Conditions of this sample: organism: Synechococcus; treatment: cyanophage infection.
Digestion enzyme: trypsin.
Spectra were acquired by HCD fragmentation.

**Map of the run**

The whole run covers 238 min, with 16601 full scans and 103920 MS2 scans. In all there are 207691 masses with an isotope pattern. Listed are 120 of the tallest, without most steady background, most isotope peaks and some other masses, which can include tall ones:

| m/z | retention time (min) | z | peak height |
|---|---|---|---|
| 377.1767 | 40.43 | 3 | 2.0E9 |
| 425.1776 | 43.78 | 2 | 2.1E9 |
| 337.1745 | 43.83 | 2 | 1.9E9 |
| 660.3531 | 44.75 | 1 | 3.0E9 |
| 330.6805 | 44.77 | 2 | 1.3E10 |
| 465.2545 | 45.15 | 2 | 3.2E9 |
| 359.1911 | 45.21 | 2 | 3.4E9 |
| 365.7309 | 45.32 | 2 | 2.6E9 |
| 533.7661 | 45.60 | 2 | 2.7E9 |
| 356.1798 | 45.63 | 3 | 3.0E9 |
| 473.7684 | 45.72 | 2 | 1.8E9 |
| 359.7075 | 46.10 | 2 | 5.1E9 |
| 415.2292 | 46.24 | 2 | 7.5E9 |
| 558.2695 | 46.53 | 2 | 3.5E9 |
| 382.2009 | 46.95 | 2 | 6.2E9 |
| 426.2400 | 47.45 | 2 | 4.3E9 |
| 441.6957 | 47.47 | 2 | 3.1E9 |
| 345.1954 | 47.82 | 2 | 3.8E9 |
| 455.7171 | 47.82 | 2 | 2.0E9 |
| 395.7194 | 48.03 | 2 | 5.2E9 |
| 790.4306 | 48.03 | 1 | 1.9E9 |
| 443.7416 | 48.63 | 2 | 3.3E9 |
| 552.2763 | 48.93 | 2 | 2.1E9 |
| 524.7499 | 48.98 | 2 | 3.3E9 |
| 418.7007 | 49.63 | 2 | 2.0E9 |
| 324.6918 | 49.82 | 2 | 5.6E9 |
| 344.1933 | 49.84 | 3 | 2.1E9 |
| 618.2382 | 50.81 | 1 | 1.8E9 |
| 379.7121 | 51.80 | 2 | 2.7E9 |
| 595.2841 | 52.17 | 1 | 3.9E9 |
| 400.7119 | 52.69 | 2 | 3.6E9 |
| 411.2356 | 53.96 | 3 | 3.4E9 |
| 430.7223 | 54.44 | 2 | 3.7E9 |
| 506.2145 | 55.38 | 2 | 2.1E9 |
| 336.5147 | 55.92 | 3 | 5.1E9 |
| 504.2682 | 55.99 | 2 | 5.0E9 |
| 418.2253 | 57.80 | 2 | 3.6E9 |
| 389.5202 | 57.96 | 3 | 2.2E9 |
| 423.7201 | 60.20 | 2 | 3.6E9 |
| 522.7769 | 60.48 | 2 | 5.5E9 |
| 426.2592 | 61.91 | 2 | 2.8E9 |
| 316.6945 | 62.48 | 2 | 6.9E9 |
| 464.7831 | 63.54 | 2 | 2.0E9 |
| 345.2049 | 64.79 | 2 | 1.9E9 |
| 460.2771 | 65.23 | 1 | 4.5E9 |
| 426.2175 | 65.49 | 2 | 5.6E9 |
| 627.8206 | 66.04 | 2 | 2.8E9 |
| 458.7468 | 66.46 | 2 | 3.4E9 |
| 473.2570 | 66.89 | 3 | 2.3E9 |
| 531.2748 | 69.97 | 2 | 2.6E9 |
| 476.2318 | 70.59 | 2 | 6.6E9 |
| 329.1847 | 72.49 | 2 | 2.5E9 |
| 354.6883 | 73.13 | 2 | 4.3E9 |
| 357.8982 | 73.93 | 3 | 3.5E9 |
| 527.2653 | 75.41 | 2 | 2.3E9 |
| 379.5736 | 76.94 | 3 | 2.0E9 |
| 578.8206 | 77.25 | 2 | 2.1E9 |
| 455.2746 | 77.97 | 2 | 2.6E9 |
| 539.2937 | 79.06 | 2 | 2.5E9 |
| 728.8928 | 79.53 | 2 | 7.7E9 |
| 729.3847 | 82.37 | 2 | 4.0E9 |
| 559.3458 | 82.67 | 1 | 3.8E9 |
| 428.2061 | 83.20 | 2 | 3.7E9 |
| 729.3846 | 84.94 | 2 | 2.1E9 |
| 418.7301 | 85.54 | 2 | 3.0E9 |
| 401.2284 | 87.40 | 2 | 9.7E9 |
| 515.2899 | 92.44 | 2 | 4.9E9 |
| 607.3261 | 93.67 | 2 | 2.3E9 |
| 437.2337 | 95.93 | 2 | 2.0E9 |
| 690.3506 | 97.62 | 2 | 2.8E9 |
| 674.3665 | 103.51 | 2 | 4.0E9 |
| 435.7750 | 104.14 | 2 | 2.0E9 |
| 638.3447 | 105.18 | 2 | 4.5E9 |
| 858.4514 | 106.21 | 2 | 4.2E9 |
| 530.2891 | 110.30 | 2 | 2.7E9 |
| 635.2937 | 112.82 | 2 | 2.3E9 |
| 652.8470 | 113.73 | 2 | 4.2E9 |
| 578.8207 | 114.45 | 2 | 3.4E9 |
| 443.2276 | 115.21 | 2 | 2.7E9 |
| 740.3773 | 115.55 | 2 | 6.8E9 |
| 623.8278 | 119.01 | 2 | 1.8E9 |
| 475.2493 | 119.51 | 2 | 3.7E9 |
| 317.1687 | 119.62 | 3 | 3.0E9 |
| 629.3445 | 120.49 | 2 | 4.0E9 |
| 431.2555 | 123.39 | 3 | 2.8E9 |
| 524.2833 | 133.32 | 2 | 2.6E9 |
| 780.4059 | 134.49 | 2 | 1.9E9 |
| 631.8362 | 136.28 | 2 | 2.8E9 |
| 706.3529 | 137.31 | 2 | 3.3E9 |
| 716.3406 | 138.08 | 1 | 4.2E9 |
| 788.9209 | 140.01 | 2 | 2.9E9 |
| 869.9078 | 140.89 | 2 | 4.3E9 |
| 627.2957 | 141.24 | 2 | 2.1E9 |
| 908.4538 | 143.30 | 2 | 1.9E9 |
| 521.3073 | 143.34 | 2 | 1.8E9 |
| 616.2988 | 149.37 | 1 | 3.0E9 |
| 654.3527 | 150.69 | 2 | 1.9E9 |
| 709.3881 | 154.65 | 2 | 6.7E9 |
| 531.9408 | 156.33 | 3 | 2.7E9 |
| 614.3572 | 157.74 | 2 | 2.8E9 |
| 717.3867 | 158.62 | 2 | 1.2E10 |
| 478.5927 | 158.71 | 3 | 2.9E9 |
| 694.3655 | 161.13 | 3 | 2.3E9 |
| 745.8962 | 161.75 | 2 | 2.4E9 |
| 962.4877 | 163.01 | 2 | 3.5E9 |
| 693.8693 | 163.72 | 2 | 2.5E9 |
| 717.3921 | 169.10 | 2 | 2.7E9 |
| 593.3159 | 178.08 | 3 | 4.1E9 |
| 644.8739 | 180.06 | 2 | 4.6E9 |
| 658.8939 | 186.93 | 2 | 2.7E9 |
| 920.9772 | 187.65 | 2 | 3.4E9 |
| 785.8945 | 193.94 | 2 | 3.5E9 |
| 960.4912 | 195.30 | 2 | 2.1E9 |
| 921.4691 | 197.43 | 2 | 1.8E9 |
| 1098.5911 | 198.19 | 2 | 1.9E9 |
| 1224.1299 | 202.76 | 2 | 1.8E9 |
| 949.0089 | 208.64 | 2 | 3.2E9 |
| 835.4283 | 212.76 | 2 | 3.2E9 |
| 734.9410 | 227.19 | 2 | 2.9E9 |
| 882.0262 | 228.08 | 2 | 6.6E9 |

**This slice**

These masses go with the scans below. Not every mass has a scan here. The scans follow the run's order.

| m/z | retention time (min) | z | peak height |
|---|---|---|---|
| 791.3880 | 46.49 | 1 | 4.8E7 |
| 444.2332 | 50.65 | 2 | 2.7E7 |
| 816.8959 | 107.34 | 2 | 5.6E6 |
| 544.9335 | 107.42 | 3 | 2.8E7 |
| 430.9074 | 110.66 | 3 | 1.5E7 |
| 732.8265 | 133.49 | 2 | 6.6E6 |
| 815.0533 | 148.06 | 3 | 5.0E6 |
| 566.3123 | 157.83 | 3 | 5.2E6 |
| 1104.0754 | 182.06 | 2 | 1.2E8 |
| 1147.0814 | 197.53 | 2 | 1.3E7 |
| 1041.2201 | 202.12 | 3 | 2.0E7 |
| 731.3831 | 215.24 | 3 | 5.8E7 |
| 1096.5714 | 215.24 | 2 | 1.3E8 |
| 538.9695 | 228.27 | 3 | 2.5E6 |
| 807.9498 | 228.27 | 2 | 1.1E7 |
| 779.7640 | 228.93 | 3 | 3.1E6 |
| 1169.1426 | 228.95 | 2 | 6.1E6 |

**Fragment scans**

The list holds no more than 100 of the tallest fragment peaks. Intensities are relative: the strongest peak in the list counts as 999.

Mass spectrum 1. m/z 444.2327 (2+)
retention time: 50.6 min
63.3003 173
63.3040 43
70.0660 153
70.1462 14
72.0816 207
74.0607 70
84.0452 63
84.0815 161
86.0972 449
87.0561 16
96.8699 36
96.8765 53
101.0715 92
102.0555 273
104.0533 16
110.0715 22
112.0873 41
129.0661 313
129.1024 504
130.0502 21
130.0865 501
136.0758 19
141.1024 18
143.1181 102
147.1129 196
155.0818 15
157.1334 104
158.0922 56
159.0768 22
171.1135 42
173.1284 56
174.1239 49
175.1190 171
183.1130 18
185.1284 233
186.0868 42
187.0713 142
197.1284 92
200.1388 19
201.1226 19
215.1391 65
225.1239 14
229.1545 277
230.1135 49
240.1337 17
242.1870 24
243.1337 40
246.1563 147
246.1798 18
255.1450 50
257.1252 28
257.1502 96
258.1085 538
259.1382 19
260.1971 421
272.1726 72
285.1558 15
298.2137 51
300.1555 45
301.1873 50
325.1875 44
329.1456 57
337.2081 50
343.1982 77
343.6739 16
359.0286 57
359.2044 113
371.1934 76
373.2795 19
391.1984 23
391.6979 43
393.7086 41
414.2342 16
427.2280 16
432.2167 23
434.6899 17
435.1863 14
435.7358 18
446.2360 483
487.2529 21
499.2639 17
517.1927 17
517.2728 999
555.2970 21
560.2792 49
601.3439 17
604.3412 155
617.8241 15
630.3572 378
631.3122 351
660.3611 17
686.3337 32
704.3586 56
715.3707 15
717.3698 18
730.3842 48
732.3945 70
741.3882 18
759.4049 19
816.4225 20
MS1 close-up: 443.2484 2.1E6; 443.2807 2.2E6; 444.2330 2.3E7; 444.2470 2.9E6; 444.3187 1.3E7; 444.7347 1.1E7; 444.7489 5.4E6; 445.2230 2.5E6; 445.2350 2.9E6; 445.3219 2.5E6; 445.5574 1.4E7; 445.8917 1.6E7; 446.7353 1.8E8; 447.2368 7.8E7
Putative peptide: AGQ(+0.98)IASSPR
Match confidence: 99%
Peak annotations:
m/z 175.12: y1 +R
m/z 272.17: y2 +P
m/z 359.20: y3 +S
m/z 446.24: y4 +S
m/z 517.27: y5 +A
m/z 259.14: y5^2+
m/z 630.36: y6 +I
m/z 759.40: y7 +Q(+0.98)
m/z 816.42: y8 +G
m/z 129.07: b2 +AG
m/z 258.11: b3 +Q(+0.98)
m/z 371.19: b4 +I
m/z 158.09: y1-NH3
m/z 255.15: y2-NH3
m/z 499.26: y5-H2O
m/z 741.39: y7-H2O
m/z 101.07: a2
m/z 230.11: a3
m/z 343.20: a4
m/z 300.16: internal GQ(+0.98)I
m/z 70.07: imm. P
m/z 86.10: imm. L/I
m/z 112.09: imm. R-NH3

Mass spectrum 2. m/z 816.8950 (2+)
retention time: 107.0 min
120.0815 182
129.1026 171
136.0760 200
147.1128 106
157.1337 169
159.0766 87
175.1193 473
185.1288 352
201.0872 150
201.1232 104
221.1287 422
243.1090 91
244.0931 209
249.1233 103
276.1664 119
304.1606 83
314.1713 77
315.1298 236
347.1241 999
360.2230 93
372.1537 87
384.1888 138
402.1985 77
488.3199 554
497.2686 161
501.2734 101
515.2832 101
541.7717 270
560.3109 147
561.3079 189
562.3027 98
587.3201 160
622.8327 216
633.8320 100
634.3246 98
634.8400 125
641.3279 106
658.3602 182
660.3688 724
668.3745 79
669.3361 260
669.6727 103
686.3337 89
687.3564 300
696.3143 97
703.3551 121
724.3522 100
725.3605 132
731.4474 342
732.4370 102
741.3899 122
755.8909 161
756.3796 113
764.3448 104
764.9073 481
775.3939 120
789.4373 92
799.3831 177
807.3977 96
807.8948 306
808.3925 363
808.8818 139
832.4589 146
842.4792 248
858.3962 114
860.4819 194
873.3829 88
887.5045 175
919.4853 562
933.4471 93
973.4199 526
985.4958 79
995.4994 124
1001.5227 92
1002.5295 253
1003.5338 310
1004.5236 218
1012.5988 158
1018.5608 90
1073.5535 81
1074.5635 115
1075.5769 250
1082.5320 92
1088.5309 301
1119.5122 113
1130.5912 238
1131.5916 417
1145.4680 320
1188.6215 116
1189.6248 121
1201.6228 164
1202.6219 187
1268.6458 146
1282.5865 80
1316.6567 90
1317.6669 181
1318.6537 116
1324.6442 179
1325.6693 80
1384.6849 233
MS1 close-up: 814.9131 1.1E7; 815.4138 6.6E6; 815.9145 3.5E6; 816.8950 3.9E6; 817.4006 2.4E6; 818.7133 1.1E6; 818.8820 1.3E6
Putative peptide: GSDEARLEN(+0.98)GDISLR
Match confidence: 99%
Peak annotations:
m/z 175.12: y1 +R
m/z 488.32: y4 +ISL
m/z 660.37: y6 +GD
m/z 775.39: y7 +N(+0.98)
m/z 587.32: y10^2+ +RLE
m/z 622.83: y11^2+ +A
m/z 687.36: y12^2+ +E
m/z 858.40: b8
m/z 973.42: b9 +N(+0.98)
m/z 1145.47: b11 +GD
m/z 807.89: parent-H2O^2+
m/z 808.39: parent-NH3^2+

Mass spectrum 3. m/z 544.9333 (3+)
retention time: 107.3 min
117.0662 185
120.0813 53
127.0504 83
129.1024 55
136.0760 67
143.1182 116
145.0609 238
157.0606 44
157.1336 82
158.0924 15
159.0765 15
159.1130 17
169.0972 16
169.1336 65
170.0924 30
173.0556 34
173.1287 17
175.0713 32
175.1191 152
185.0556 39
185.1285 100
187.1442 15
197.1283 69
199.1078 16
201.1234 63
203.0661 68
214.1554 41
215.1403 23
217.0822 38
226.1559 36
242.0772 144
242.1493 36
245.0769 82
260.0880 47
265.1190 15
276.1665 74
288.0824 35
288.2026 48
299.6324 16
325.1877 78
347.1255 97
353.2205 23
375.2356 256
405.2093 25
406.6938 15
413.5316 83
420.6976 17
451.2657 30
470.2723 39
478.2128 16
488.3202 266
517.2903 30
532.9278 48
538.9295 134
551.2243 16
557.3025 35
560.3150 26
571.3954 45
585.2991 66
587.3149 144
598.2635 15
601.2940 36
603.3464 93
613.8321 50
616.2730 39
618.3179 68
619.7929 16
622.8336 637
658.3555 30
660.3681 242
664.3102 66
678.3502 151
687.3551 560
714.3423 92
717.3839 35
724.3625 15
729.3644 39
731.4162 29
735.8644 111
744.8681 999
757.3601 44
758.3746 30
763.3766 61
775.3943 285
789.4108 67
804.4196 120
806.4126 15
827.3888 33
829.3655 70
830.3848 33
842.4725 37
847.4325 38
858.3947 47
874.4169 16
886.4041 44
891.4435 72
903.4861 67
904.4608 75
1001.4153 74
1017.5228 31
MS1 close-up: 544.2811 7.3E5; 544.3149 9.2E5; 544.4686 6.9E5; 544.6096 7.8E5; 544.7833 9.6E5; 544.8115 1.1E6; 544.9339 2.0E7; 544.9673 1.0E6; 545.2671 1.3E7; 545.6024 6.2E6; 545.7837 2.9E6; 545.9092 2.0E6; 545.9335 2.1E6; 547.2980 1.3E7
The same neutral mass as scan 2, at another charge and at about the same time. The peaks in common include that scan's b8, y1, y4, y6, y7, y10^2+, y11^2+ and y12^2+.
Putative peptide: GSDEARLEN(+0.98)GDISLR
Match confidence: 99%
Peak annotations:
m/z 175.12: y1 +R
m/z 288.20: y2 +L
m/z 375.24: y3 +S
m/z 488.32: y4 +I
m/z 603.35: y5 +D
m/z 660.37: y6 +G
m/z 775.39: y7 +N(+0.98)
m/z 1017.52: y9 +LE
m/z 587.31: y10^2+ +R
m/z 622.83: y11^2+ +A
m/z 687.36: y12^2+ +E
m/z 744.87: y13^2+ +D
m/z 145.06: b2 +GS
m/z 260.09: b3 +D
m/z 616.27: b6 +EAR
m/z 858.39: b8 +LE
m/z 158.09: y1-NH3
m/z 758.37: y7-NH3
m/z 613.83: y11-H2O^2+
m/z 678.35: y12-H2O^2+
m/z 735.86: y13-H2O^2+
m/z 127.05: b2-H2O
m/z 242.08: b3-H2O
m/z 598.26: b6-H2O
m/z 299.63: b6-H2O^2+
m/z 420.70: b8-H2O^2+
m/z 478.21: b9-H2O^2+
m/z 117.07: a2
m/z 538.93: parent-H2O^3+
m/z 173.06: internal N(+0.98)G
m/z 173.13: internal IS-CO
m/z 175.07: internal SD-CO
m/z 185.06: internal SD-H2O
m/z 201.12: internal IS
m/z 203.07: internal SD
m/z 217.08: internal DE-CO
m/z 245.08: internal DE
m/z 288.08: internal N(+0.98)GD
m/z 470.27: internal EARL

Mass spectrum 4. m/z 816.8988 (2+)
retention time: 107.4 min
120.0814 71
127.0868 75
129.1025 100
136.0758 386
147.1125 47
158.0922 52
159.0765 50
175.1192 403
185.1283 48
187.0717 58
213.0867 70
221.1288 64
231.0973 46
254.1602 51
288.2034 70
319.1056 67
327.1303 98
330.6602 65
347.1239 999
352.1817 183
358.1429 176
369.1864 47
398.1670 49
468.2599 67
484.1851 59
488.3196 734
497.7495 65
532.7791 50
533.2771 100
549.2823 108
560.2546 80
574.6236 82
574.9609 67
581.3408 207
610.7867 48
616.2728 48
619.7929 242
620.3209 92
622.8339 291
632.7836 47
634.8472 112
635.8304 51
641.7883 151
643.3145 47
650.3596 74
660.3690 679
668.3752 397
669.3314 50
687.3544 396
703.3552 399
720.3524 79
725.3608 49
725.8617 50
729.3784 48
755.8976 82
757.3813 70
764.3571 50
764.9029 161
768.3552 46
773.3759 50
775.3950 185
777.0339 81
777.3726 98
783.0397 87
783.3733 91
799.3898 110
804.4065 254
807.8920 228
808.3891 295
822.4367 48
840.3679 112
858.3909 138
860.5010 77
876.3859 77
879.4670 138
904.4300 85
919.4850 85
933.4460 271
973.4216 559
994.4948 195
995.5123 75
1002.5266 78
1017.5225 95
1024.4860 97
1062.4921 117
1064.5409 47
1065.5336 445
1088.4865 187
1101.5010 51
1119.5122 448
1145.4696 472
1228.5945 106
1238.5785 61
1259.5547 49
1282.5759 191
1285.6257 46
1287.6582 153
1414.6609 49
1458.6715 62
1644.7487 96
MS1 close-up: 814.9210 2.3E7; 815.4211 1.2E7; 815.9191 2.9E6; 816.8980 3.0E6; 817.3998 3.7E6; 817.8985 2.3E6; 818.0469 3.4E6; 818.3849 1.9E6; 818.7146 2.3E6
The same neutral mass as scan 3, in a different charge state and at about the same time. Shared peaks include scan 3's y1, y2, y4, y6, y7, y9, y11^2+ and y12^2+.
Putative peptide: GSDEARLEN(+0.98)GDISLR
Match confidence: 99%
Peak annotations:
m/z 175.12: y1 +R
m/z 288.20: y2 +L
m/z 488.32: y4 +IS
m/z 660.37: y6 +GD
m/z 775.40: y7 +N(+0.98)
m/z 904.43: y8 +E
m/z 1017.52: y9 +L
m/z 622.83: y11^2+ +AR
m/z 687.35: y12^2+ +E
m/z 616.27: b6
m/z 858.39: b8 +LE
m/z 973.42: b9 +N(+0.98)
m/z 1145.47: b11 +GD
m/z 1458.67: b14 +ISL
m/z 158.09: y1-NH3
m/z 757.38: y7-H2O
m/z 807.89: parent-H2O^2+
m/z 808.39: parent-NH3^2+

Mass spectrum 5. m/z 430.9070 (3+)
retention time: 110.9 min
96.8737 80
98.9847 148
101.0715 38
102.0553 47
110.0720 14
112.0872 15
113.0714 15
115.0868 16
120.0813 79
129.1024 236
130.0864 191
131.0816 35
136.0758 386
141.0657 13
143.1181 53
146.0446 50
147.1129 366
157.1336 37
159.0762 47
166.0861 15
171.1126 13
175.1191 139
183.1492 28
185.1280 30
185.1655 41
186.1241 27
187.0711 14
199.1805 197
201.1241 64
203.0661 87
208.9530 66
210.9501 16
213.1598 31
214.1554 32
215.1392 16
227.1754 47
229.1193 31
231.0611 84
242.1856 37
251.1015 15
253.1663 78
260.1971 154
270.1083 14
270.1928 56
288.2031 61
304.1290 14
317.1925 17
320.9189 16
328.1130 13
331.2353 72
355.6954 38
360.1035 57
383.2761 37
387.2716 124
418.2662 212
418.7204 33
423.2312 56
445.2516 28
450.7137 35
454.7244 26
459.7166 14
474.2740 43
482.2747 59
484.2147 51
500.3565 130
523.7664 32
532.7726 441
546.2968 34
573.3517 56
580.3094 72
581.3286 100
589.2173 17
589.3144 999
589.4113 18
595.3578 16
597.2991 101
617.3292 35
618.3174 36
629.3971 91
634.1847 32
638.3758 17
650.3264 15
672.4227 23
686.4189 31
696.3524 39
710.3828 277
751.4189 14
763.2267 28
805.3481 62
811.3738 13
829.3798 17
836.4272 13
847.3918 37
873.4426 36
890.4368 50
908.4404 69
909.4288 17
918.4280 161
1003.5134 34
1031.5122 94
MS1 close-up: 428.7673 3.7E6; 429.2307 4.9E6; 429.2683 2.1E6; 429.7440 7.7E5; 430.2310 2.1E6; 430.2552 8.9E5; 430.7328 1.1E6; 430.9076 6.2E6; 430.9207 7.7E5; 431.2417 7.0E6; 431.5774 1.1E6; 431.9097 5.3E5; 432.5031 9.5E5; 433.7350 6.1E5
Putative peptide: LLRPDDYSALK
Match confidence: 99%
Peak annotations:
m/z 147.11: y1 +K
m/z 260.20: y2 +L
m/z 331.24: y3 +A
m/z 418.27: y4 +S
m/z 581.33: y5 +Y
m/z 696.35: y6 +D
m/z 908.44: y8 +PD
m/z 454.72: y8^2+
m/z 532.77: y9^2+ +R
m/z 589.31: y10^2+ +L
m/z 227.18: b2 +LL
m/z 383.28: b3 +R
m/z 595.36: b5 +PD
m/z 710.38: b6 +D
m/z 355.70: b6^2+
m/z 873.44: b7 +Y
m/z 1031.51: b9 +SA
m/z 129.10: y1-H2O
m/z 130.09: y1-NH3
m/z 242.19: y2-H2O
m/z 201.12: y4-NH3^2+
m/z 523.77: y9-H2O^2+
m/z 580.31: y10-H2O^2+
m/z 199.18: a2
m/z 131.08: internal SA-CO
m/z 141.07: internal SA-H2O
m/z 157.13: internal AL-CO
m/z 159.08: internal SA
m/z 185.13: internal AL
m/z 203.07: internal DD-CO
m/z 231.06: internal DD
m/z 251.10: internal YS
m/z 270.19: internal LR
m/z 328.11: internal PDD
m/z 482.27: internal LRPD
m/z 484.21: internal RPDD
m/z 112.09: imm. R-NH3
m/z 136.08: imm. Y

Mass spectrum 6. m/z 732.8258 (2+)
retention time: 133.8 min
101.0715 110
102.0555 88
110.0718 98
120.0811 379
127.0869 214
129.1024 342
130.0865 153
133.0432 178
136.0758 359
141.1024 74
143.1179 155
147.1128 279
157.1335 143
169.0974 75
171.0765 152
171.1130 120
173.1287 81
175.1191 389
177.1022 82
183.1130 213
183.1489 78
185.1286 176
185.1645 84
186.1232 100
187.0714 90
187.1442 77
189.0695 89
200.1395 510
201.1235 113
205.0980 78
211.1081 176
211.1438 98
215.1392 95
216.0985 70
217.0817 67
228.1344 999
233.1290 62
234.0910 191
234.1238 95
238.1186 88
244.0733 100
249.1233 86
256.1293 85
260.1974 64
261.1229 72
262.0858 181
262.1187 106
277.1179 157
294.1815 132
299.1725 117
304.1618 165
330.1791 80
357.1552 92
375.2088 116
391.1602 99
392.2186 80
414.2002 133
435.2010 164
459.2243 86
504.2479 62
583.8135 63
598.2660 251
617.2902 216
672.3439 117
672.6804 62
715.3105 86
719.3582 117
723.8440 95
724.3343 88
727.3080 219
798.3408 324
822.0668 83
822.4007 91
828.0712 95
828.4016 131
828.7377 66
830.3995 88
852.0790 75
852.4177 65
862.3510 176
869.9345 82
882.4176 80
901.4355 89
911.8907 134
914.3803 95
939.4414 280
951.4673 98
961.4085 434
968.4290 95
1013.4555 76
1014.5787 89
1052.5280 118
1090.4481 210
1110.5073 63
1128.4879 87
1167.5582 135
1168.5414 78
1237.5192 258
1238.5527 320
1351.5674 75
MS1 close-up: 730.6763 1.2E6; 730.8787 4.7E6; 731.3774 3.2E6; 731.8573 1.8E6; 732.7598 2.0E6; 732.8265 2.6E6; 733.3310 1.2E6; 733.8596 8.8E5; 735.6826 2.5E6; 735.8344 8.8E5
Putative peptide: INFEYAEYC(+57.02)QK
Match confidence: 99%
Peak annotations:
m/z 147.11: y1 +K
m/z 435.20: y3 +C(+57.02)Q
m/z 598.27: y4 +Y
m/z 727.31: y5 +E
m/z 798.34: y6 +A
m/z 961.41: y7 +Y
m/z 1090.45: y8 +E
m/z 1237.52: y9 +F
m/z 1351.57: y10 +N
m/z 228.13: b2 +IN
m/z 504.25: b4 +FE
m/z 129.10: y1-H2O
m/z 130.09: y1-NH3
m/z 391.16: y6-NH3^2+
m/z 211.11: b2-NH3
m/z 200.14: a2
m/z 101.07: imm. Q
m/z 102.06: imm. E
m/z 120.08: imm. F
m/z 133.04: imm. C(cam)
m/z 136.08: imm. Y

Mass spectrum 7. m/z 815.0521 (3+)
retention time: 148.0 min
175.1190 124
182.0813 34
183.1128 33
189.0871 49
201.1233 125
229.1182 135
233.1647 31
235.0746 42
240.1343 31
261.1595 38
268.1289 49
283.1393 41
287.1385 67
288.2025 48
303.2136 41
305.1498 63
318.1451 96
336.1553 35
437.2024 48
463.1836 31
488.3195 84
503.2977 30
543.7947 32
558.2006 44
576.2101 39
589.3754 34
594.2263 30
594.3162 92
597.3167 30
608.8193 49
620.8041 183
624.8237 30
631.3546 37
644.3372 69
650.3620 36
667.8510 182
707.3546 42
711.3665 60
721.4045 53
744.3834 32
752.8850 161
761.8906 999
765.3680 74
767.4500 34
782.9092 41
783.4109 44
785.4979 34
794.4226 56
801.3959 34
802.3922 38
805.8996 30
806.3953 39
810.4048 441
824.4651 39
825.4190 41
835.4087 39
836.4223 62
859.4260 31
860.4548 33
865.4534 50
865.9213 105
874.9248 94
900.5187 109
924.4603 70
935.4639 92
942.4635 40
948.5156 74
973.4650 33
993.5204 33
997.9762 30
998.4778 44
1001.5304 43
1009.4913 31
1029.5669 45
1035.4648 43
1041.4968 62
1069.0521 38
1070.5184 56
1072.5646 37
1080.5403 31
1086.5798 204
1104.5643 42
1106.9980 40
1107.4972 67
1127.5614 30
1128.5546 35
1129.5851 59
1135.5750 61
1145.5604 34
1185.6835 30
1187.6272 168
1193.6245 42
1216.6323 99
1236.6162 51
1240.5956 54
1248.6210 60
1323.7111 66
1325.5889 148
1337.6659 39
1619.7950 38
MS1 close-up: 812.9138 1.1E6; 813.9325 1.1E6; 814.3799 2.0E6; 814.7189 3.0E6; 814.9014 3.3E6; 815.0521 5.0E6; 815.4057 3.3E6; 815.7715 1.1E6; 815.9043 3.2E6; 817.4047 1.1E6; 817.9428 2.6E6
Putative peptide: EVMSM(+15.99)VEPGQTTGELDAFAEKR isolated at M+2
Match confidence: 95%
Peak annotations:
m/z 175.12: y1 +R
m/z 303.21: y2 +K
m/z 503.30: y4 +AE
m/z 650.36: y5 +F
m/z 721.40: y6 +A
m/z 836.42: y7 +D
m/z 1135.58: y10 +GEL
m/z 1236.62: y11 +T
m/z 1337.67: y12 +T
m/z 1619.80: y15 +PGQ
m/z 810.40: y15^2+
m/z 874.92: y16^2+ +E
m/z 924.46: y17^2+ +V
m/z 997.98: y18^2+ +M(+15.99)
m/z 1041.50: y19^2+ +S
m/z 229.12: b2 +EV
m/z 594.23: b5 +MSM(+15.99)
m/z 801.40: y15-H2O^2+
m/z 865.92: y16-H2O^2+
m/z 1009.49: y19-CH4SO^2+
m/z 576.21: b5-H2O
m/z 201.12: a2
m/z 235.07: internal SM(+15.99)
m/z 283.14: internal PGQ
m/z 463.18: internal SM(+15.99)VE
m/z 998.48: y18^2+ 13C

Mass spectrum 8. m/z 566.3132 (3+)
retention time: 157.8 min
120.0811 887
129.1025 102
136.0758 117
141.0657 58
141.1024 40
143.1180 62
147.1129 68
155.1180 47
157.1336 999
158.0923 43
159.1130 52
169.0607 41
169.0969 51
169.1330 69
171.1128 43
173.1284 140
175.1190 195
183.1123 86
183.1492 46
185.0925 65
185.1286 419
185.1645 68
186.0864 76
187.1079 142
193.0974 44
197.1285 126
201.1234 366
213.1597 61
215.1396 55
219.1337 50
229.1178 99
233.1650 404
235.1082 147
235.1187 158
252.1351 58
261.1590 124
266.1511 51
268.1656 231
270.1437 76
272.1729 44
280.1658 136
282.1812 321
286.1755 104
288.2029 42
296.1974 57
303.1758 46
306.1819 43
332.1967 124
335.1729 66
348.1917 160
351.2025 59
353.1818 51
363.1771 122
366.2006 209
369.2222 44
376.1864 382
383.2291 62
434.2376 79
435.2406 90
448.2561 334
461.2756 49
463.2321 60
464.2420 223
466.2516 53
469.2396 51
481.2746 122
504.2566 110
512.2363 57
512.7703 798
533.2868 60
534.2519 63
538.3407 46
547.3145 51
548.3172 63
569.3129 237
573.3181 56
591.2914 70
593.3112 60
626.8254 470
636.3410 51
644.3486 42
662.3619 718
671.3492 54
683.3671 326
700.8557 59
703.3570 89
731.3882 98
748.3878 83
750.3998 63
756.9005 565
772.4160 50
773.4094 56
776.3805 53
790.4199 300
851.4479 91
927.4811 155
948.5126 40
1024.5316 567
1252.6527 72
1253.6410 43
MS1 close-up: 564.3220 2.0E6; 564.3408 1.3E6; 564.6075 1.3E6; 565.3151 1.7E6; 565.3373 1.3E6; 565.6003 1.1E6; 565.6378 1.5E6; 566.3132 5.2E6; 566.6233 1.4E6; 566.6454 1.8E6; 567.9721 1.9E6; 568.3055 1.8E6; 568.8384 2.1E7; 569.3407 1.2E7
Putative peptide: ALFIDLPHQPVYQR
Match confidence: 99%
Peak annotations:
m/z 175.12: y1 +R
m/z 303.18: y2 +Q
m/z 662.36: y5 +PVY
m/z 790.42: y6 +Q
m/z 927.48: y7 +H
m/z 464.24: y7^2+
m/z 1024.53: y8 +P
m/z 512.77: y8^2+
m/z 569.31: y9^2+ +L
m/z 1252.65: y10 +D
m/z 626.83: y10^2+
m/z 683.37: y11^2+ +I
m/z 756.90: y12^2+ +F
m/z 185.13: b2 +AL
m/z 332.20: b3 +F
m/z 158.09: y1-NH3
m/z 504.26: y8-NH3^2+
m/z 748.39: y12-NH3^2+
m/z 157.13: a2
m/z 169.13: internal PV-CO
m/z 197.13: internal PV
m/z 201.12: internal ID-CO
m/z 229.12: internal ID
m/z 233.17: internal LF-CO
m/z 235.12: internal PH
m/z 261.16: internal LF
m/z 363.18: internal PHQ
m/z 376.19: internal FID
m/z 463.23: internal DLPH
m/z 120.08: imm. F
m/z 136.08: imm. Y

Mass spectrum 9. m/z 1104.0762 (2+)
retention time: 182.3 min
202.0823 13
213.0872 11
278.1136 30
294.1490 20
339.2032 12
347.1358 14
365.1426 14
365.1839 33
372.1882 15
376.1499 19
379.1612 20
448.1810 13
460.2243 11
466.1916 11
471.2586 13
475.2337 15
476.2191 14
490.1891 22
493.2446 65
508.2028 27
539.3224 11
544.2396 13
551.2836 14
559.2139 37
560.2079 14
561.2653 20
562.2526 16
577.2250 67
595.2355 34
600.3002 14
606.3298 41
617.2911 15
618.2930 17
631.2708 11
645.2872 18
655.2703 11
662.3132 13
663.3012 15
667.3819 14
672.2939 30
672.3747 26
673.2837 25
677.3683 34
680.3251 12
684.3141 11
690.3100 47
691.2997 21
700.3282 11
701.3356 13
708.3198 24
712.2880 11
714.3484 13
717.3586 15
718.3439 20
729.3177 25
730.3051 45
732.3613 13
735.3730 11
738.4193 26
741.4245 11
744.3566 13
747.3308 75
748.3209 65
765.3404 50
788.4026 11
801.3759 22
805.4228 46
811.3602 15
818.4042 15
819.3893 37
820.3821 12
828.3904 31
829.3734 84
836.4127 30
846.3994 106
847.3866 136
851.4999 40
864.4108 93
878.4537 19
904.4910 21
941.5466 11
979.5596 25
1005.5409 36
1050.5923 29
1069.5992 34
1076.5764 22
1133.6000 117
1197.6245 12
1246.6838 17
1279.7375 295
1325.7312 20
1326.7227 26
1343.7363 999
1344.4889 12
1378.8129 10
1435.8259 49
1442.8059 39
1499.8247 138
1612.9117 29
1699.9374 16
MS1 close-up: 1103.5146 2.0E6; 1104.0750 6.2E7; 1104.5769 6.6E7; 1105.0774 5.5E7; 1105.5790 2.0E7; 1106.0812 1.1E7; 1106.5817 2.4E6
Putative peptide: ETYNSLGVPIGATVQAIQAM(+15.99)K
Match confidence: 99%
Peak annotations:
m/z 294.15: y2 +M(+15.99)K
m/z 365.18: y3 +A
m/z 493.24: y4 +Q
m/z 606.33: y5 +I
m/z 677.37: y6 +A
m/z 805.42: y7 +Q
m/z 904.49: y8 +V
m/z 1005.54: y9 +T
m/z 1076.58: y10 +A
m/z 1133.60: y11 +G
m/z 1246.68: y12 +I
m/z 1343.74: y13 +P
m/z 672.37: y13^2+
m/z 1442.81: y14 +V
m/z 1499.82: y15 +G
m/z 1612.91: y16 +L
m/z 1699.94: y17 +S
m/z 508.20: b4
m/z 595.24: b5 +S
m/z 708.32: b6 +L
m/z 765.34: b7 +G
m/z 864.41: b8 +V
m/z 475.23: y4-H2O
m/z 476.22: y4-NH3
m/z 741.42: y7-CH4SO
m/z 788.40: y7-NH3
m/z 941.55: y9-CH4SO
m/z 1069.60: y11-CH4SO
m/z 1279.74: y13-CH4SO
m/z 1325.73: y13-H2O
m/z 1326.72: y13-NH3
m/z 1378.81: y14-CH4SO
m/z 1435.83: y15-CH4SO
m/z 213.09: b2-H2O
m/z 376.15: b3-H2O
m/z 490.19: b4-H2O
m/z 577.23: b5-H2O
m/z 690.31: b6-H2O
m/z 691.30: b6-NH3
m/z 747.33: b7-H2O
m/z 748.32: b7-NH3
m/z 846.40: b8-H2O
m/z 847.39: b8-NH3
m/z 680.33: a6
m/z 836.41: a8
m/z 202.08: internal NS
m/z 278.11: internal YN
m/z 339.20: internal PIGA
m/z 347.14: internal QAM(+15.99)
m/z 372.19: internal NSLG
m/z 379.16: internal TYN
m/z 460.22: internal IQAM(+15.99)
m/z 466.19: internal TYNS
m/z 539.32: internal PIGATV

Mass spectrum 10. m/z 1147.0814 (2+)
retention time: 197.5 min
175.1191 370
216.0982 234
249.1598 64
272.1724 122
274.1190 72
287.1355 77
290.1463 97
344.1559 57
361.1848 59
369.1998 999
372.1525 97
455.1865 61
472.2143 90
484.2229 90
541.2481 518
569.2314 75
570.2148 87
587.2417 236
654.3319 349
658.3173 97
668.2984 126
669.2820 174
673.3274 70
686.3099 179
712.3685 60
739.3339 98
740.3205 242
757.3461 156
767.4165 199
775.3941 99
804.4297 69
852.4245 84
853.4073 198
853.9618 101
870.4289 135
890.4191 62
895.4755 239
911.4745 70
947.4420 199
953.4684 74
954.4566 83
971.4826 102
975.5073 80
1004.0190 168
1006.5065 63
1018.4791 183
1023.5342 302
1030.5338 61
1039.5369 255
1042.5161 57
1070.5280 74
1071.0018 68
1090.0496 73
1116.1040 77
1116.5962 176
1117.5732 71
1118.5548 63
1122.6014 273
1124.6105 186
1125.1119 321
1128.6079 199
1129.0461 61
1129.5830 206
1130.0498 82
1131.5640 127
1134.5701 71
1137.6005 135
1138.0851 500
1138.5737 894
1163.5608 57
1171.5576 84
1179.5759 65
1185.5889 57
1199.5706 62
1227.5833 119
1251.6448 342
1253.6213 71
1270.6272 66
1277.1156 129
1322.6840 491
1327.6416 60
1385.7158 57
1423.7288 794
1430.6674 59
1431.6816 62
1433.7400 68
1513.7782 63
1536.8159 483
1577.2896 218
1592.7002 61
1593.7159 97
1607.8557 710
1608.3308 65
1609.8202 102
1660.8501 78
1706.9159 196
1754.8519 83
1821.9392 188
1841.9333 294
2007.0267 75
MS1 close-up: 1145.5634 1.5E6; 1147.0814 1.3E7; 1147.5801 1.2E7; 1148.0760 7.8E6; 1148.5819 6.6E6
Putative peptide: NTAGQDVALTAEVQQLLGDH(+57.02)R
Match confidence: 90%
Peak annotations:
m/z 175.12: y1 +R
m/z 369.20: y2 +H(+57.02)
m/z 484.22: y3 +D
m/z 541.25: y4 +G
m/z 654.33: y5 +L
m/z 767.42: y6 +L
m/z 895.48: y7 +Q
m/z 1023.53: y8 +Q
m/z 1122.60: y9 +V
m/z 1251.64: y10 +E
m/z 1322.68: y11 +A
m/z 1423.73: y12 +T
m/z 712.37: y12^2+
m/z 1536.82: y13 +L
m/z 1607.86: y14 +A
m/z 804.43: y14^2+
m/z 1706.92: y15 +V
m/z 853.96: y15^2+
m/z 1821.94: y16 +D
m/z 911.47: y16^2+
m/z 975.51: y17^2+ +Q
m/z 2007.03: y18 +G
m/z 1004.02: y18^2+
m/z 1039.54: y19^2+ +A
m/z 1090.05: y20^2+ +T
m/z 216.10: b2 +NT
m/z 287.14: b3 +A
m/z 344.16: b4 +G
m/z 472.21: b5 +Q
m/z 587.24: b6 +D
m/z 686.31: b7 +V
m/z 757.35: b8 +A
m/z 870.43: b9 +L
m/z 971.48: b10 +T
m/z 1042.52: b11 +A
m/z 1171.56: b12 +E
m/z 1270.63: b13 +V
m/z 1006.51: y8-NH3
m/z 1030.53: y19-H2O^2+
m/z 455.19: b5-NH3
m/z 569.23: b6-H2O
m/z 570.21: b6-NH3
m/z 668.30: b7-H2O
m/z 669.28: b7-NH3
m/z 739.33: b8-H2O
m/z 740.32: b8-NH3
m/z 852.42: b9-H2O
m/z 853.41: b9-NH3
m/z 953.47: b10-H2O
m/z 954.46: b10-NH3
m/z 658.32: a7
m/z 1138.09: parent-H2O^2+
m/z 1138.57: parent-NH3^2+
m/z 372.15: internal AGQD

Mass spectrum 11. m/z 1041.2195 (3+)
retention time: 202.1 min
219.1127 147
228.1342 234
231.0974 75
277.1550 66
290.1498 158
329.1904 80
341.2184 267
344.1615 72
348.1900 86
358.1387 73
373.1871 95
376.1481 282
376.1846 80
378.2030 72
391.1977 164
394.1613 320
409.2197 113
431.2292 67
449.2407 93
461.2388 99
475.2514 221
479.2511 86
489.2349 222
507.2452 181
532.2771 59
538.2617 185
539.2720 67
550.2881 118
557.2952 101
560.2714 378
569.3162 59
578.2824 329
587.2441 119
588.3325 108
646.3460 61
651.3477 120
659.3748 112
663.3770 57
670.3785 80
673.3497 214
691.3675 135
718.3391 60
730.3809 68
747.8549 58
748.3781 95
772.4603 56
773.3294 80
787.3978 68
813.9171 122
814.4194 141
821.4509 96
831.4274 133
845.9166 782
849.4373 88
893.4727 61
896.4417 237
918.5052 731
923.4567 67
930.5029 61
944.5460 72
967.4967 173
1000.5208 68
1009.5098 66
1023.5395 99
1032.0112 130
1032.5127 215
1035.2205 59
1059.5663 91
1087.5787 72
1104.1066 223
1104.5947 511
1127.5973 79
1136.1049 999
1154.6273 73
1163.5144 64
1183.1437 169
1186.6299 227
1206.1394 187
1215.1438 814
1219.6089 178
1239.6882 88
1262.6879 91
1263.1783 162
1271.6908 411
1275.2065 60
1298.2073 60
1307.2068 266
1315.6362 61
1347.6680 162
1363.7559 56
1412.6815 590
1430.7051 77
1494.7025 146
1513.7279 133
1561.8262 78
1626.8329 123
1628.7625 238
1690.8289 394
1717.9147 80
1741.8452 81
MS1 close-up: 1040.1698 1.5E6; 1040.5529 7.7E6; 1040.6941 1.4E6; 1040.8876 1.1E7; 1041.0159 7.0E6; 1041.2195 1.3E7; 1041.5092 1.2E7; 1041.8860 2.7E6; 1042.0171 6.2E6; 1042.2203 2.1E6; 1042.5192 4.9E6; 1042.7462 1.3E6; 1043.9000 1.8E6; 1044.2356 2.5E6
Putative peptide: ETYLALGTPGASVAAGVNLM(+15.99)KDTALAIVNDK isolated at M+2
Match confidence: 99%
Peak annotations:
m/z 376.18: y3 +NDK
m/z 475.25: y4 +V
m/z 588.33: y5 +I
m/z 659.37: y6 +A
m/z 772.46: y7 +L
m/z 944.55: y9 +TA
m/z 1059.57: y10 +D
m/z 1561.83: y14
m/z 1717.91: y16 +GV
m/z 930.50: y18^2+ +AA
m/z 1023.54: y20^2+ +SV
m/z 1087.58: y22^2+ +GA
m/z 1136.10: y23^2+ +P
m/z 1186.63: y24^2+ +T
m/z 1215.14: y25^2+ +G
m/z 1271.69: y26^2+ +L
m/z 1307.21: y27^2+ +A
m/z 1363.76: y28^2+ +L
m/z 231.10: b2 +ET
m/z 394.16: b3 +Y
m/z 507.25: b4 +L
m/z 578.28: b5 +A
m/z 691.37: b6 +L
m/z 748.38: b7 +G
m/z 849.44: b8 +T
m/z 1104.11: y23-CH4SO^2+
m/z 1127.60: y23-NH3^2+
m/z 1154.63: y24-CH4SO^2+
m/z 1183.14: y25-CH4SO^2+
m/z 1206.14: y25-H2O^2+
m/z 1239.69: y26-CH4SO^2+
m/z 1262.69: y26-H2O^2+
m/z 1263.18: y26-NH3^2+
m/z 1275.21: y27-CH4SO^2+
m/z 1298.21: y27-H2O^2+
m/z 376.15: b3-H2O
m/z 489.23: b4-H2O
m/z 560.27: b5-H2O
m/z 673.35: b6-H2O
m/z 730.38: b7-H2O
m/z 831.43: b8-H2O
m/z 479.25: a4
m/z 550.29: a5
m/z 228.13: internal NL
m/z 277.16: internal YL
m/z 348.19: internal YLA
m/z 378.20: internal TYL
m/z 449.24: internal TYLA

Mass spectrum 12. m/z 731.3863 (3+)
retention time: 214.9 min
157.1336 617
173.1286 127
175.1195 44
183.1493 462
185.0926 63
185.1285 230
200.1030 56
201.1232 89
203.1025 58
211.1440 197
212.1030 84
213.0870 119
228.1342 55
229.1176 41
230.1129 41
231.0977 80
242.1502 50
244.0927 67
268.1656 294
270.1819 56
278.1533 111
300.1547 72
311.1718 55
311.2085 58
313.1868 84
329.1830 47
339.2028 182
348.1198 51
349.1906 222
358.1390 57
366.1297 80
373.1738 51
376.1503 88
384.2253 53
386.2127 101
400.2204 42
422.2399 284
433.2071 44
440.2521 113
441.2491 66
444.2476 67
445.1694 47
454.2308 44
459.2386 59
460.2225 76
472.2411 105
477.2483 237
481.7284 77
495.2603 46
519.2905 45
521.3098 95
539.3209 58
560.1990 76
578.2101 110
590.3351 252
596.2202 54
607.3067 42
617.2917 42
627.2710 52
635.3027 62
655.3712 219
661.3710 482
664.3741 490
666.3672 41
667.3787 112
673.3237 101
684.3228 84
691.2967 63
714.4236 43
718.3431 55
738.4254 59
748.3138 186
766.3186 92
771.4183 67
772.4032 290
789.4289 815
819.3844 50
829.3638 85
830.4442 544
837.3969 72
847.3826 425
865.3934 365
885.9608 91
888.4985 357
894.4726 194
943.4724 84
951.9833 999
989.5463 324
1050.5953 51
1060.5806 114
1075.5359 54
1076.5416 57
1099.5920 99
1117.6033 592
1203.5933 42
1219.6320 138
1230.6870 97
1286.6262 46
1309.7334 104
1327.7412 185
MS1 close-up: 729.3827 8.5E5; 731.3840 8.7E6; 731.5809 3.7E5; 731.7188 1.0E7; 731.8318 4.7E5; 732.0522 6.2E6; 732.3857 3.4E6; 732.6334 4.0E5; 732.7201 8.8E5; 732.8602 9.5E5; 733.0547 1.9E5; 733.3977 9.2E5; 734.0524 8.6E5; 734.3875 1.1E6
Putative peptide: ETYN(+0.98)SLGVPIGATVQAIQAMK
Match confidence: 90%
Peak annotations:
m/z 278.15: y2 +MK
m/z 349.19: y3 +A
m/z 477.25: y4 +Q
m/z 590.34: y5 +I
m/z 661.37: y6 +A
m/z 789.43: y7 +Q
m/z 888.50: y8 +V
m/z 989.55: y9 +T
m/z 1060.58: y10 +A
m/z 1117.60: y11 +G
m/z 1230.69: y12 +I
m/z 1327.74: y13 +P
m/z 664.37: y13^2+
m/z 231.10: b2 +ET
m/z 596.22: b5 +YN(+0.98)S
m/z 766.32: b7 +LG
m/z 865.39: b8 +V
m/z 1075.54: b10 +PI
m/z 1203.59: b12 +GA
m/z 459.24: y4-H2O
m/z 460.22: y4-NH3
m/z 772.40: y7-NH3
m/z 1099.59: y11-H2O
m/z 1309.73: y13-H2O
m/z 655.37: y13-H2O^2+
m/z 213.09: b2-H2O
m/z 376.15: b3-H2O
m/z 578.21: b5-H2O
m/z 691.30: b6-H2O
m/z 748.31: b7-H2O
m/z 847.38: b8-H2O
m/z 1286.63: b13-H2O
m/z 203.10: a2
m/z 837.40: a8
m/z 157.13: internal AI-CO
m/z 173.13: internal SL-CO
m/z 183.15: internal PI-CO
m/z 185.13: internal AI
m/z 200.10: internal QA
m/z 201.12: internal SL
m/z 211.14: internal PI
m/z 212.10: internal GAT-H2O
m/z 228.13: internal VQ
m/z 230.11: internal GAT
m/z 242.15: internal IQ
m/z 268.17: internal PIG
m/z 270.18: internal LGV
m/z 311.17: internal TVQ-H2O
m/z 313.19: internal QAI
m/z 329.18: internal TVQ
m/z 339.20: internal PIGA
m/z 348.12: internal YN(+0.98)S-H2O
m/z 366.13: internal YN(+0.98)S
m/z 373.17: internal N(+0.98)SLG
m/z 384.23: internal AIQA
m/z 400.22: internal ATVQ
m/z 440.25: internal PIGAT
m/z 441.25: internal QAIQ
m/z 539.32: internal PIGATV
m/z 1076.54: b10 13C

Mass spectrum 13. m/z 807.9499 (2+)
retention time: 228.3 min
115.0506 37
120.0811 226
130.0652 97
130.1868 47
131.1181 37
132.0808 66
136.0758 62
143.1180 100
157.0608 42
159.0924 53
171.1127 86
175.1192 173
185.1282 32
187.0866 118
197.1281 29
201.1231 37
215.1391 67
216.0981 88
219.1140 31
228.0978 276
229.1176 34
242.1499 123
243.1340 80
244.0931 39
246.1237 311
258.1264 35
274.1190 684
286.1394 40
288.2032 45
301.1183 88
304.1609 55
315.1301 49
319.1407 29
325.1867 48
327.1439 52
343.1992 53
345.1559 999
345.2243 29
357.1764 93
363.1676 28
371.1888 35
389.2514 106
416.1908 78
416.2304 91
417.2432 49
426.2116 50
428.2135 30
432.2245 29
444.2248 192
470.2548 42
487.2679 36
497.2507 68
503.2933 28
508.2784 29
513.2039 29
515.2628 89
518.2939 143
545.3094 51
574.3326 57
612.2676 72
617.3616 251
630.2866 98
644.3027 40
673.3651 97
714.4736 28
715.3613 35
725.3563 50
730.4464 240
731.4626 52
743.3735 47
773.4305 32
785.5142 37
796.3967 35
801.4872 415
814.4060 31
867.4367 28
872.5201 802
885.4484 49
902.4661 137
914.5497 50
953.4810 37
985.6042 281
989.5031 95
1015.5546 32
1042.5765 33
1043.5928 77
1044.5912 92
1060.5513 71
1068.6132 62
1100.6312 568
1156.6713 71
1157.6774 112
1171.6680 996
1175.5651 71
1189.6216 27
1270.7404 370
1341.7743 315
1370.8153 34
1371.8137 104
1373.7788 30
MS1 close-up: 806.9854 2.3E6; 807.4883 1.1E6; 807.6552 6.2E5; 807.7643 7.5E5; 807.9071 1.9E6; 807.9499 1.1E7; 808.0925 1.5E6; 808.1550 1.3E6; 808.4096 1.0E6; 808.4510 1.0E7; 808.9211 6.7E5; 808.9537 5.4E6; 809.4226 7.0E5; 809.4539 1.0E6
Putative peptide: SWAVADIAAIVETLR
Match confidence: 99%
Peak annotations:
m/z 175.12: y1 +R
m/z 288.20: y2 +L
m/z 389.25: y3 +T
m/z 518.29: y4 +E
m/z 617.36: y5 +V
m/z 730.45: y6 +I
m/z 801.49: y7 +A
m/z 872.52: y8 +A
m/z 985.60: y9 +I
m/z 1100.63: y10 +D
m/z 1171.67: y11 +A
m/z 1270.74: y12 +V
m/z 1341.77: y13 +A
m/z 274.12: b2 +SW
m/z 345.16: b3 +A
m/z 444.22: b4 +V
m/z 515.26: b5 +A
m/z 630.29: b6 +D
m/z 743.37: b7 +I
m/z 814.41: b8 +A
m/z 885.45: b9 +A
m/z 327.14: b3-H2O
m/z 426.21: b4-H2O
m/z 497.25: b5-H2O
m/z 725.36: b7-H2O
m/z 796.40: b8-H2O
m/z 867.44: b9-H2O
m/z 246.12: a2
m/z 416.23: a4
m/z 487.27: a5
m/z 143.12: internal AV-CO
m/z 171.11: internal AV
m/z 185.13: internal IA
m/z 197.13: internal TL-H2O
m/z 201.12: internal DI-CO
m/z 215.14: internal TL
m/z 229.12: internal DI
m/z 242.15: internal AVA
m/z 258.13: internal WA
m/z 286.14: internal VAD
m/z 357.18: internal AVAD
m/z 159.09: imm. W

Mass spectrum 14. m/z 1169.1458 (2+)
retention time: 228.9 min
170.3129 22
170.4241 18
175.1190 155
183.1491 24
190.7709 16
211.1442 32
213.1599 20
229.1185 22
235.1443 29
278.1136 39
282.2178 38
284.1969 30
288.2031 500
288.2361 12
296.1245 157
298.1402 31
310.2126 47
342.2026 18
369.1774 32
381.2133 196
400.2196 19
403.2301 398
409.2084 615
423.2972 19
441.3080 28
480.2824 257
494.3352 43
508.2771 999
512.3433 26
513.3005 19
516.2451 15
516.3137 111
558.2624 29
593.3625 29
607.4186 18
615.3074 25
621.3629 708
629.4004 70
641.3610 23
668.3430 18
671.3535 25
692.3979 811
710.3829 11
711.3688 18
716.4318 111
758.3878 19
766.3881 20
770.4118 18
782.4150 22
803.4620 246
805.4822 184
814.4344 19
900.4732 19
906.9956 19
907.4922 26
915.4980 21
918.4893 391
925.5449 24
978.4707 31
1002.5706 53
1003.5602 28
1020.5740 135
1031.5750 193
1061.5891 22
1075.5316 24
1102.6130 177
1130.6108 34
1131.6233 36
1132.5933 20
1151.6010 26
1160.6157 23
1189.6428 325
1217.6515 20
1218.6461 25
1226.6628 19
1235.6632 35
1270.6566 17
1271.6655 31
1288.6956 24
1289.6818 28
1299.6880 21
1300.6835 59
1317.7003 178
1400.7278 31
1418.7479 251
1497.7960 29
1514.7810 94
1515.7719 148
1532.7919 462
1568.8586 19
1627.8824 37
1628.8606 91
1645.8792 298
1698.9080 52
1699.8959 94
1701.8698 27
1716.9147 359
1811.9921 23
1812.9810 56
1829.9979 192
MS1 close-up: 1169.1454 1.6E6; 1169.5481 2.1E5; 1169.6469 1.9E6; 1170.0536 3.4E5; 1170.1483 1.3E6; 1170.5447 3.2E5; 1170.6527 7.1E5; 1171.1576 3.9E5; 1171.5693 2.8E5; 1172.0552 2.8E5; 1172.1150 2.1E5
Putative peptide: (-17.03)-QSPLVLALNTQSAIDSSLIDLR
Match confidence: 90%
Peak annotations:
m/z 175.12: y1 +R
m/z 288.20: y2 +L
m/z 403.23: y3 +D
m/z 516.31: y4 +I
m/z 629.40: y5 +L
m/z 716.43: y6 +S
m/z 803.46: y7 +S
m/z 918.49: y8 +D
m/z 1031.58: y9 +I
m/z 1102.61: y10 +A
m/z 1189.64: y11 +S
m/z 1317.70: y12 +Q
m/z 1418.75: y13 +T
m/z 1532.79: y14 +N
m/z 1645.88: y15 +L
m/z 1716.91: y16 +A
m/z 1830.00: y17 +L
m/z 915.50: y17^2+
m/z 296.12: b3 +(-17.03)-QSP
m/z 409.21: b4 +L
m/z 508.28: b5 +V
m/z 621.36: b6 +L
m/z 692.40: b7 +A
m/z 805.48: b8 +L
m/z 1020.57: b10 +NT
m/z 1235.66: b12 +QS
m/z 900.47: y8-H2O
m/z 1299.69: y12-H2O
m/z 1300.68: y12-NH3
m/z 1400.73: y13-H2O
m/z 1514.78: y14-H2O
m/z 1515.77: y14-NH3
m/z 758.39: y14-NH3^2+
m/z 1628.86: y15-NH3
m/z 814.43: y15-H2O^2+
m/z 1698.91: y16-H2O
m/z 1699.90: y16-NH3
m/z 1811.99: y17-H2O
m/z 1812.98: y17-NH3
m/z 907.00: y17-NH3^2+
m/z 1061.59: y20-NH3^2+
m/z 278.11: b3-H2O
m/z 1002.57: b10-H2O
m/z 1130.61: b11-H2O
m/z 1217.65: b12-H2O
m/z 1218.65: b12-NH3
m/z 1288.70: b13-H2O
m/z 1289.68: b13-NH3
m/z 381.21: a4
m/z 480.28: a5
m/z 593.36: a6
m/z 1160.62: parent-NH3^2+
m/z 183.15: internal PL-CO
m/z 211.14: internal PL
m/z 213.16: internal LV
m/z 229.12: internal ID
m/z 284.20: internal VLA
m/z 310.21: internal PLV
m/z 342.20: internal LID
m/z 400.22: internal ALNT
m/z 423.30: internal PLVL
m/z 494.34: internal PLVLA
m/z 607.42: internal PLVLAL
m/z 907.49: y17-NH3^2+ 13C
m/z 1131.62: b11-H2O 13C

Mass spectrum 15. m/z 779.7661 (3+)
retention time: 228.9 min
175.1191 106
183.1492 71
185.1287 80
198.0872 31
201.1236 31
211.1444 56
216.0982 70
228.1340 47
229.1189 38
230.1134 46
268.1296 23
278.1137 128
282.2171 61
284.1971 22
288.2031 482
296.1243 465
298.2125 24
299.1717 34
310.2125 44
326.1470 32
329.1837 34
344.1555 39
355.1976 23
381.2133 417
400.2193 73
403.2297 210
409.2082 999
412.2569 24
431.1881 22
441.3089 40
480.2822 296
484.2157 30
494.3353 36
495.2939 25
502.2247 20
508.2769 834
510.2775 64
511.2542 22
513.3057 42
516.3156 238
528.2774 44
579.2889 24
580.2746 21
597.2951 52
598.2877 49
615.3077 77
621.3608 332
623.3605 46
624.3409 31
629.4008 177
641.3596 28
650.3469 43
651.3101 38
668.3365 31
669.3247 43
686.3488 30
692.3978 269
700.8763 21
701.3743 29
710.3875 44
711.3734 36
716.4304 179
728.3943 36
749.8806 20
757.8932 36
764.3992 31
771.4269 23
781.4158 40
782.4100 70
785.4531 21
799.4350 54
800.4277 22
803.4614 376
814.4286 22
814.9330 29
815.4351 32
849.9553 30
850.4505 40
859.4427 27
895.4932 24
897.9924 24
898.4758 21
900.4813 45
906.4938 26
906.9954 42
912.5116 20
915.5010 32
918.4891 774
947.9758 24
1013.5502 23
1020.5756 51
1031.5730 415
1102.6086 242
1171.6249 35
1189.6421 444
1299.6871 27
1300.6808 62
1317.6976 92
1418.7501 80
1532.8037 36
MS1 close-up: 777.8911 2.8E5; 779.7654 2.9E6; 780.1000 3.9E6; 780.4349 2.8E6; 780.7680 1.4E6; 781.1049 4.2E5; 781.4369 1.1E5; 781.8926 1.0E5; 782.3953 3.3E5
Same neutral mass as scan 14, at another charge and at about the same time. Recurring here: scan 14's y8, y9, y10, y11, y12, y13, y14 and y17^2+.
Putative peptide: (-17.03)-QSPLVLALNTQSAIDSSLIDLR
Match confidence: 90%
Peak annotations:
m/z 175.12: y1 +R
m/z 288.20: y2 +L
m/z 403.23: y3 +D
m/z 516.32: y4 +I
m/z 629.40: y5 +L
m/z 716.43: y6 +S
m/z 803.46: y7 +S
m/z 918.49: y8 +D
m/z 1031.57: y9 +I
m/z 1102.61: y10 +A
m/z 1189.64: y11 +S
m/z 1317.70: y12 +Q
m/z 1418.75: y13 +T
m/z 1532.80: y14 +N
m/z 915.50: y17^2+ +LAL
m/z 296.12: b3 +(-17.03)-QSP
m/z 409.21: b4 +L
m/z 508.28: b5 +V
m/z 621.36: b6 +L
m/z 692.40: b7 +A
m/z 1020.58: b10 +LNT
m/z 785.45: y7-H2O
m/z 900.48: y8-H2O
m/z 1171.62: y11-H2O
m/z 1299.69: y12-H2O
m/z 1300.68: y12-NH3
m/z 650.35: y12-H2O^2+
m/z 700.88: y13-H2O^2+
m/z 757.89: y14-H2O^2+
m/z 814.43: y15-H2O^2+
m/z 814.93: y15-NH3^2+
m/z 849.96: y16-H2O^2+
m/z 850.45: y16-NH3^2+
m/z 906.49: y17-H2O^2+
m/z 907.00: y17-NH3^2+
m/z 278.11: b3-H2O
m/z 268.13: a3
m/z 381.21: a4
m/z 480.28: a5
m/z 183.15: internal PL-CO
m/z 185.13: internal LA
m/z 198.09: internal NT-H2O
m/z 201.12: internal SL
m/z 211.14: internal PL
m/z 216.10: internal NT
m/z 228.13: internal LN
m/z 229.12: internal ID
m/z 230.11: internal TQ
m/z 284.20: internal VLA
m/z 298.21: internal LAL
m/z 299.17: internal ALN
m/z 310.21: internal PLV
m/z 326.15: internal NTQ-H2O
m/z 329.18: internal LNT
m/z 344.16: internal NTQ
m/z 400.22: internal ALNT
m/z 412.26: internal LALN
m/z 431.19: internal NTQS
m/z 494.34: internal PLVLA
m/z 701.37: y13-H2O^2+ 13C
m/z 815.44: y15-NH3^2+ 13C

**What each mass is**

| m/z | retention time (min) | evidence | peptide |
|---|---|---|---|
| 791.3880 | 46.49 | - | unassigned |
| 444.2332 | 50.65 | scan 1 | AGQ(+0.98)IASSPR |
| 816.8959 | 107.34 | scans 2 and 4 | GSDEARLEN(+0.98)GDISLR |
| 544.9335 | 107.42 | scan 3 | GSDEARLEN(+0.98)GDISLR |
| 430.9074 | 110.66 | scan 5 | LLRPDDYSALK |
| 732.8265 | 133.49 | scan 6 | INFEYAEYC(+57.02)QK |
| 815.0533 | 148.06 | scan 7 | EVMSM(+15.99)VEPGQTTGELDAFAEKR isolated at M+2 |
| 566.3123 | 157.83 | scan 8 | ALFIDLPHQPVYQR |
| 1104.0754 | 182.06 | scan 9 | ETYNSLGVPIGATVQAIQAM(+15.99)K |
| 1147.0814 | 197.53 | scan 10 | NTAGQDVALTAEVQQLLGDH(+57.02)R |
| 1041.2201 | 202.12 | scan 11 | ETYLALGTPGASVAAGVNLM(+15.99)KDTALAIVNDK isolated at M+2 |
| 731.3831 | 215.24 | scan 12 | ETYN(+0.98)SLGVPIGATVQAIQAMK |
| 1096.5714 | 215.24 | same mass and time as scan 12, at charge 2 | ETYN(+0.98)SLGVPIGATVQAIQAMK |
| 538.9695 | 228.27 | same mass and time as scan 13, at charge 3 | SWAVADIAAIVETLR |
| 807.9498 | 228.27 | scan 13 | SWAVADIAAIVETLR |
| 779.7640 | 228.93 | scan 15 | (-17.03)-QSPLVLALNTQSAIDSSLIDLR |
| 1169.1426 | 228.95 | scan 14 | (-17.03)-QSPLVLALNTQSAIDSSLIDLR |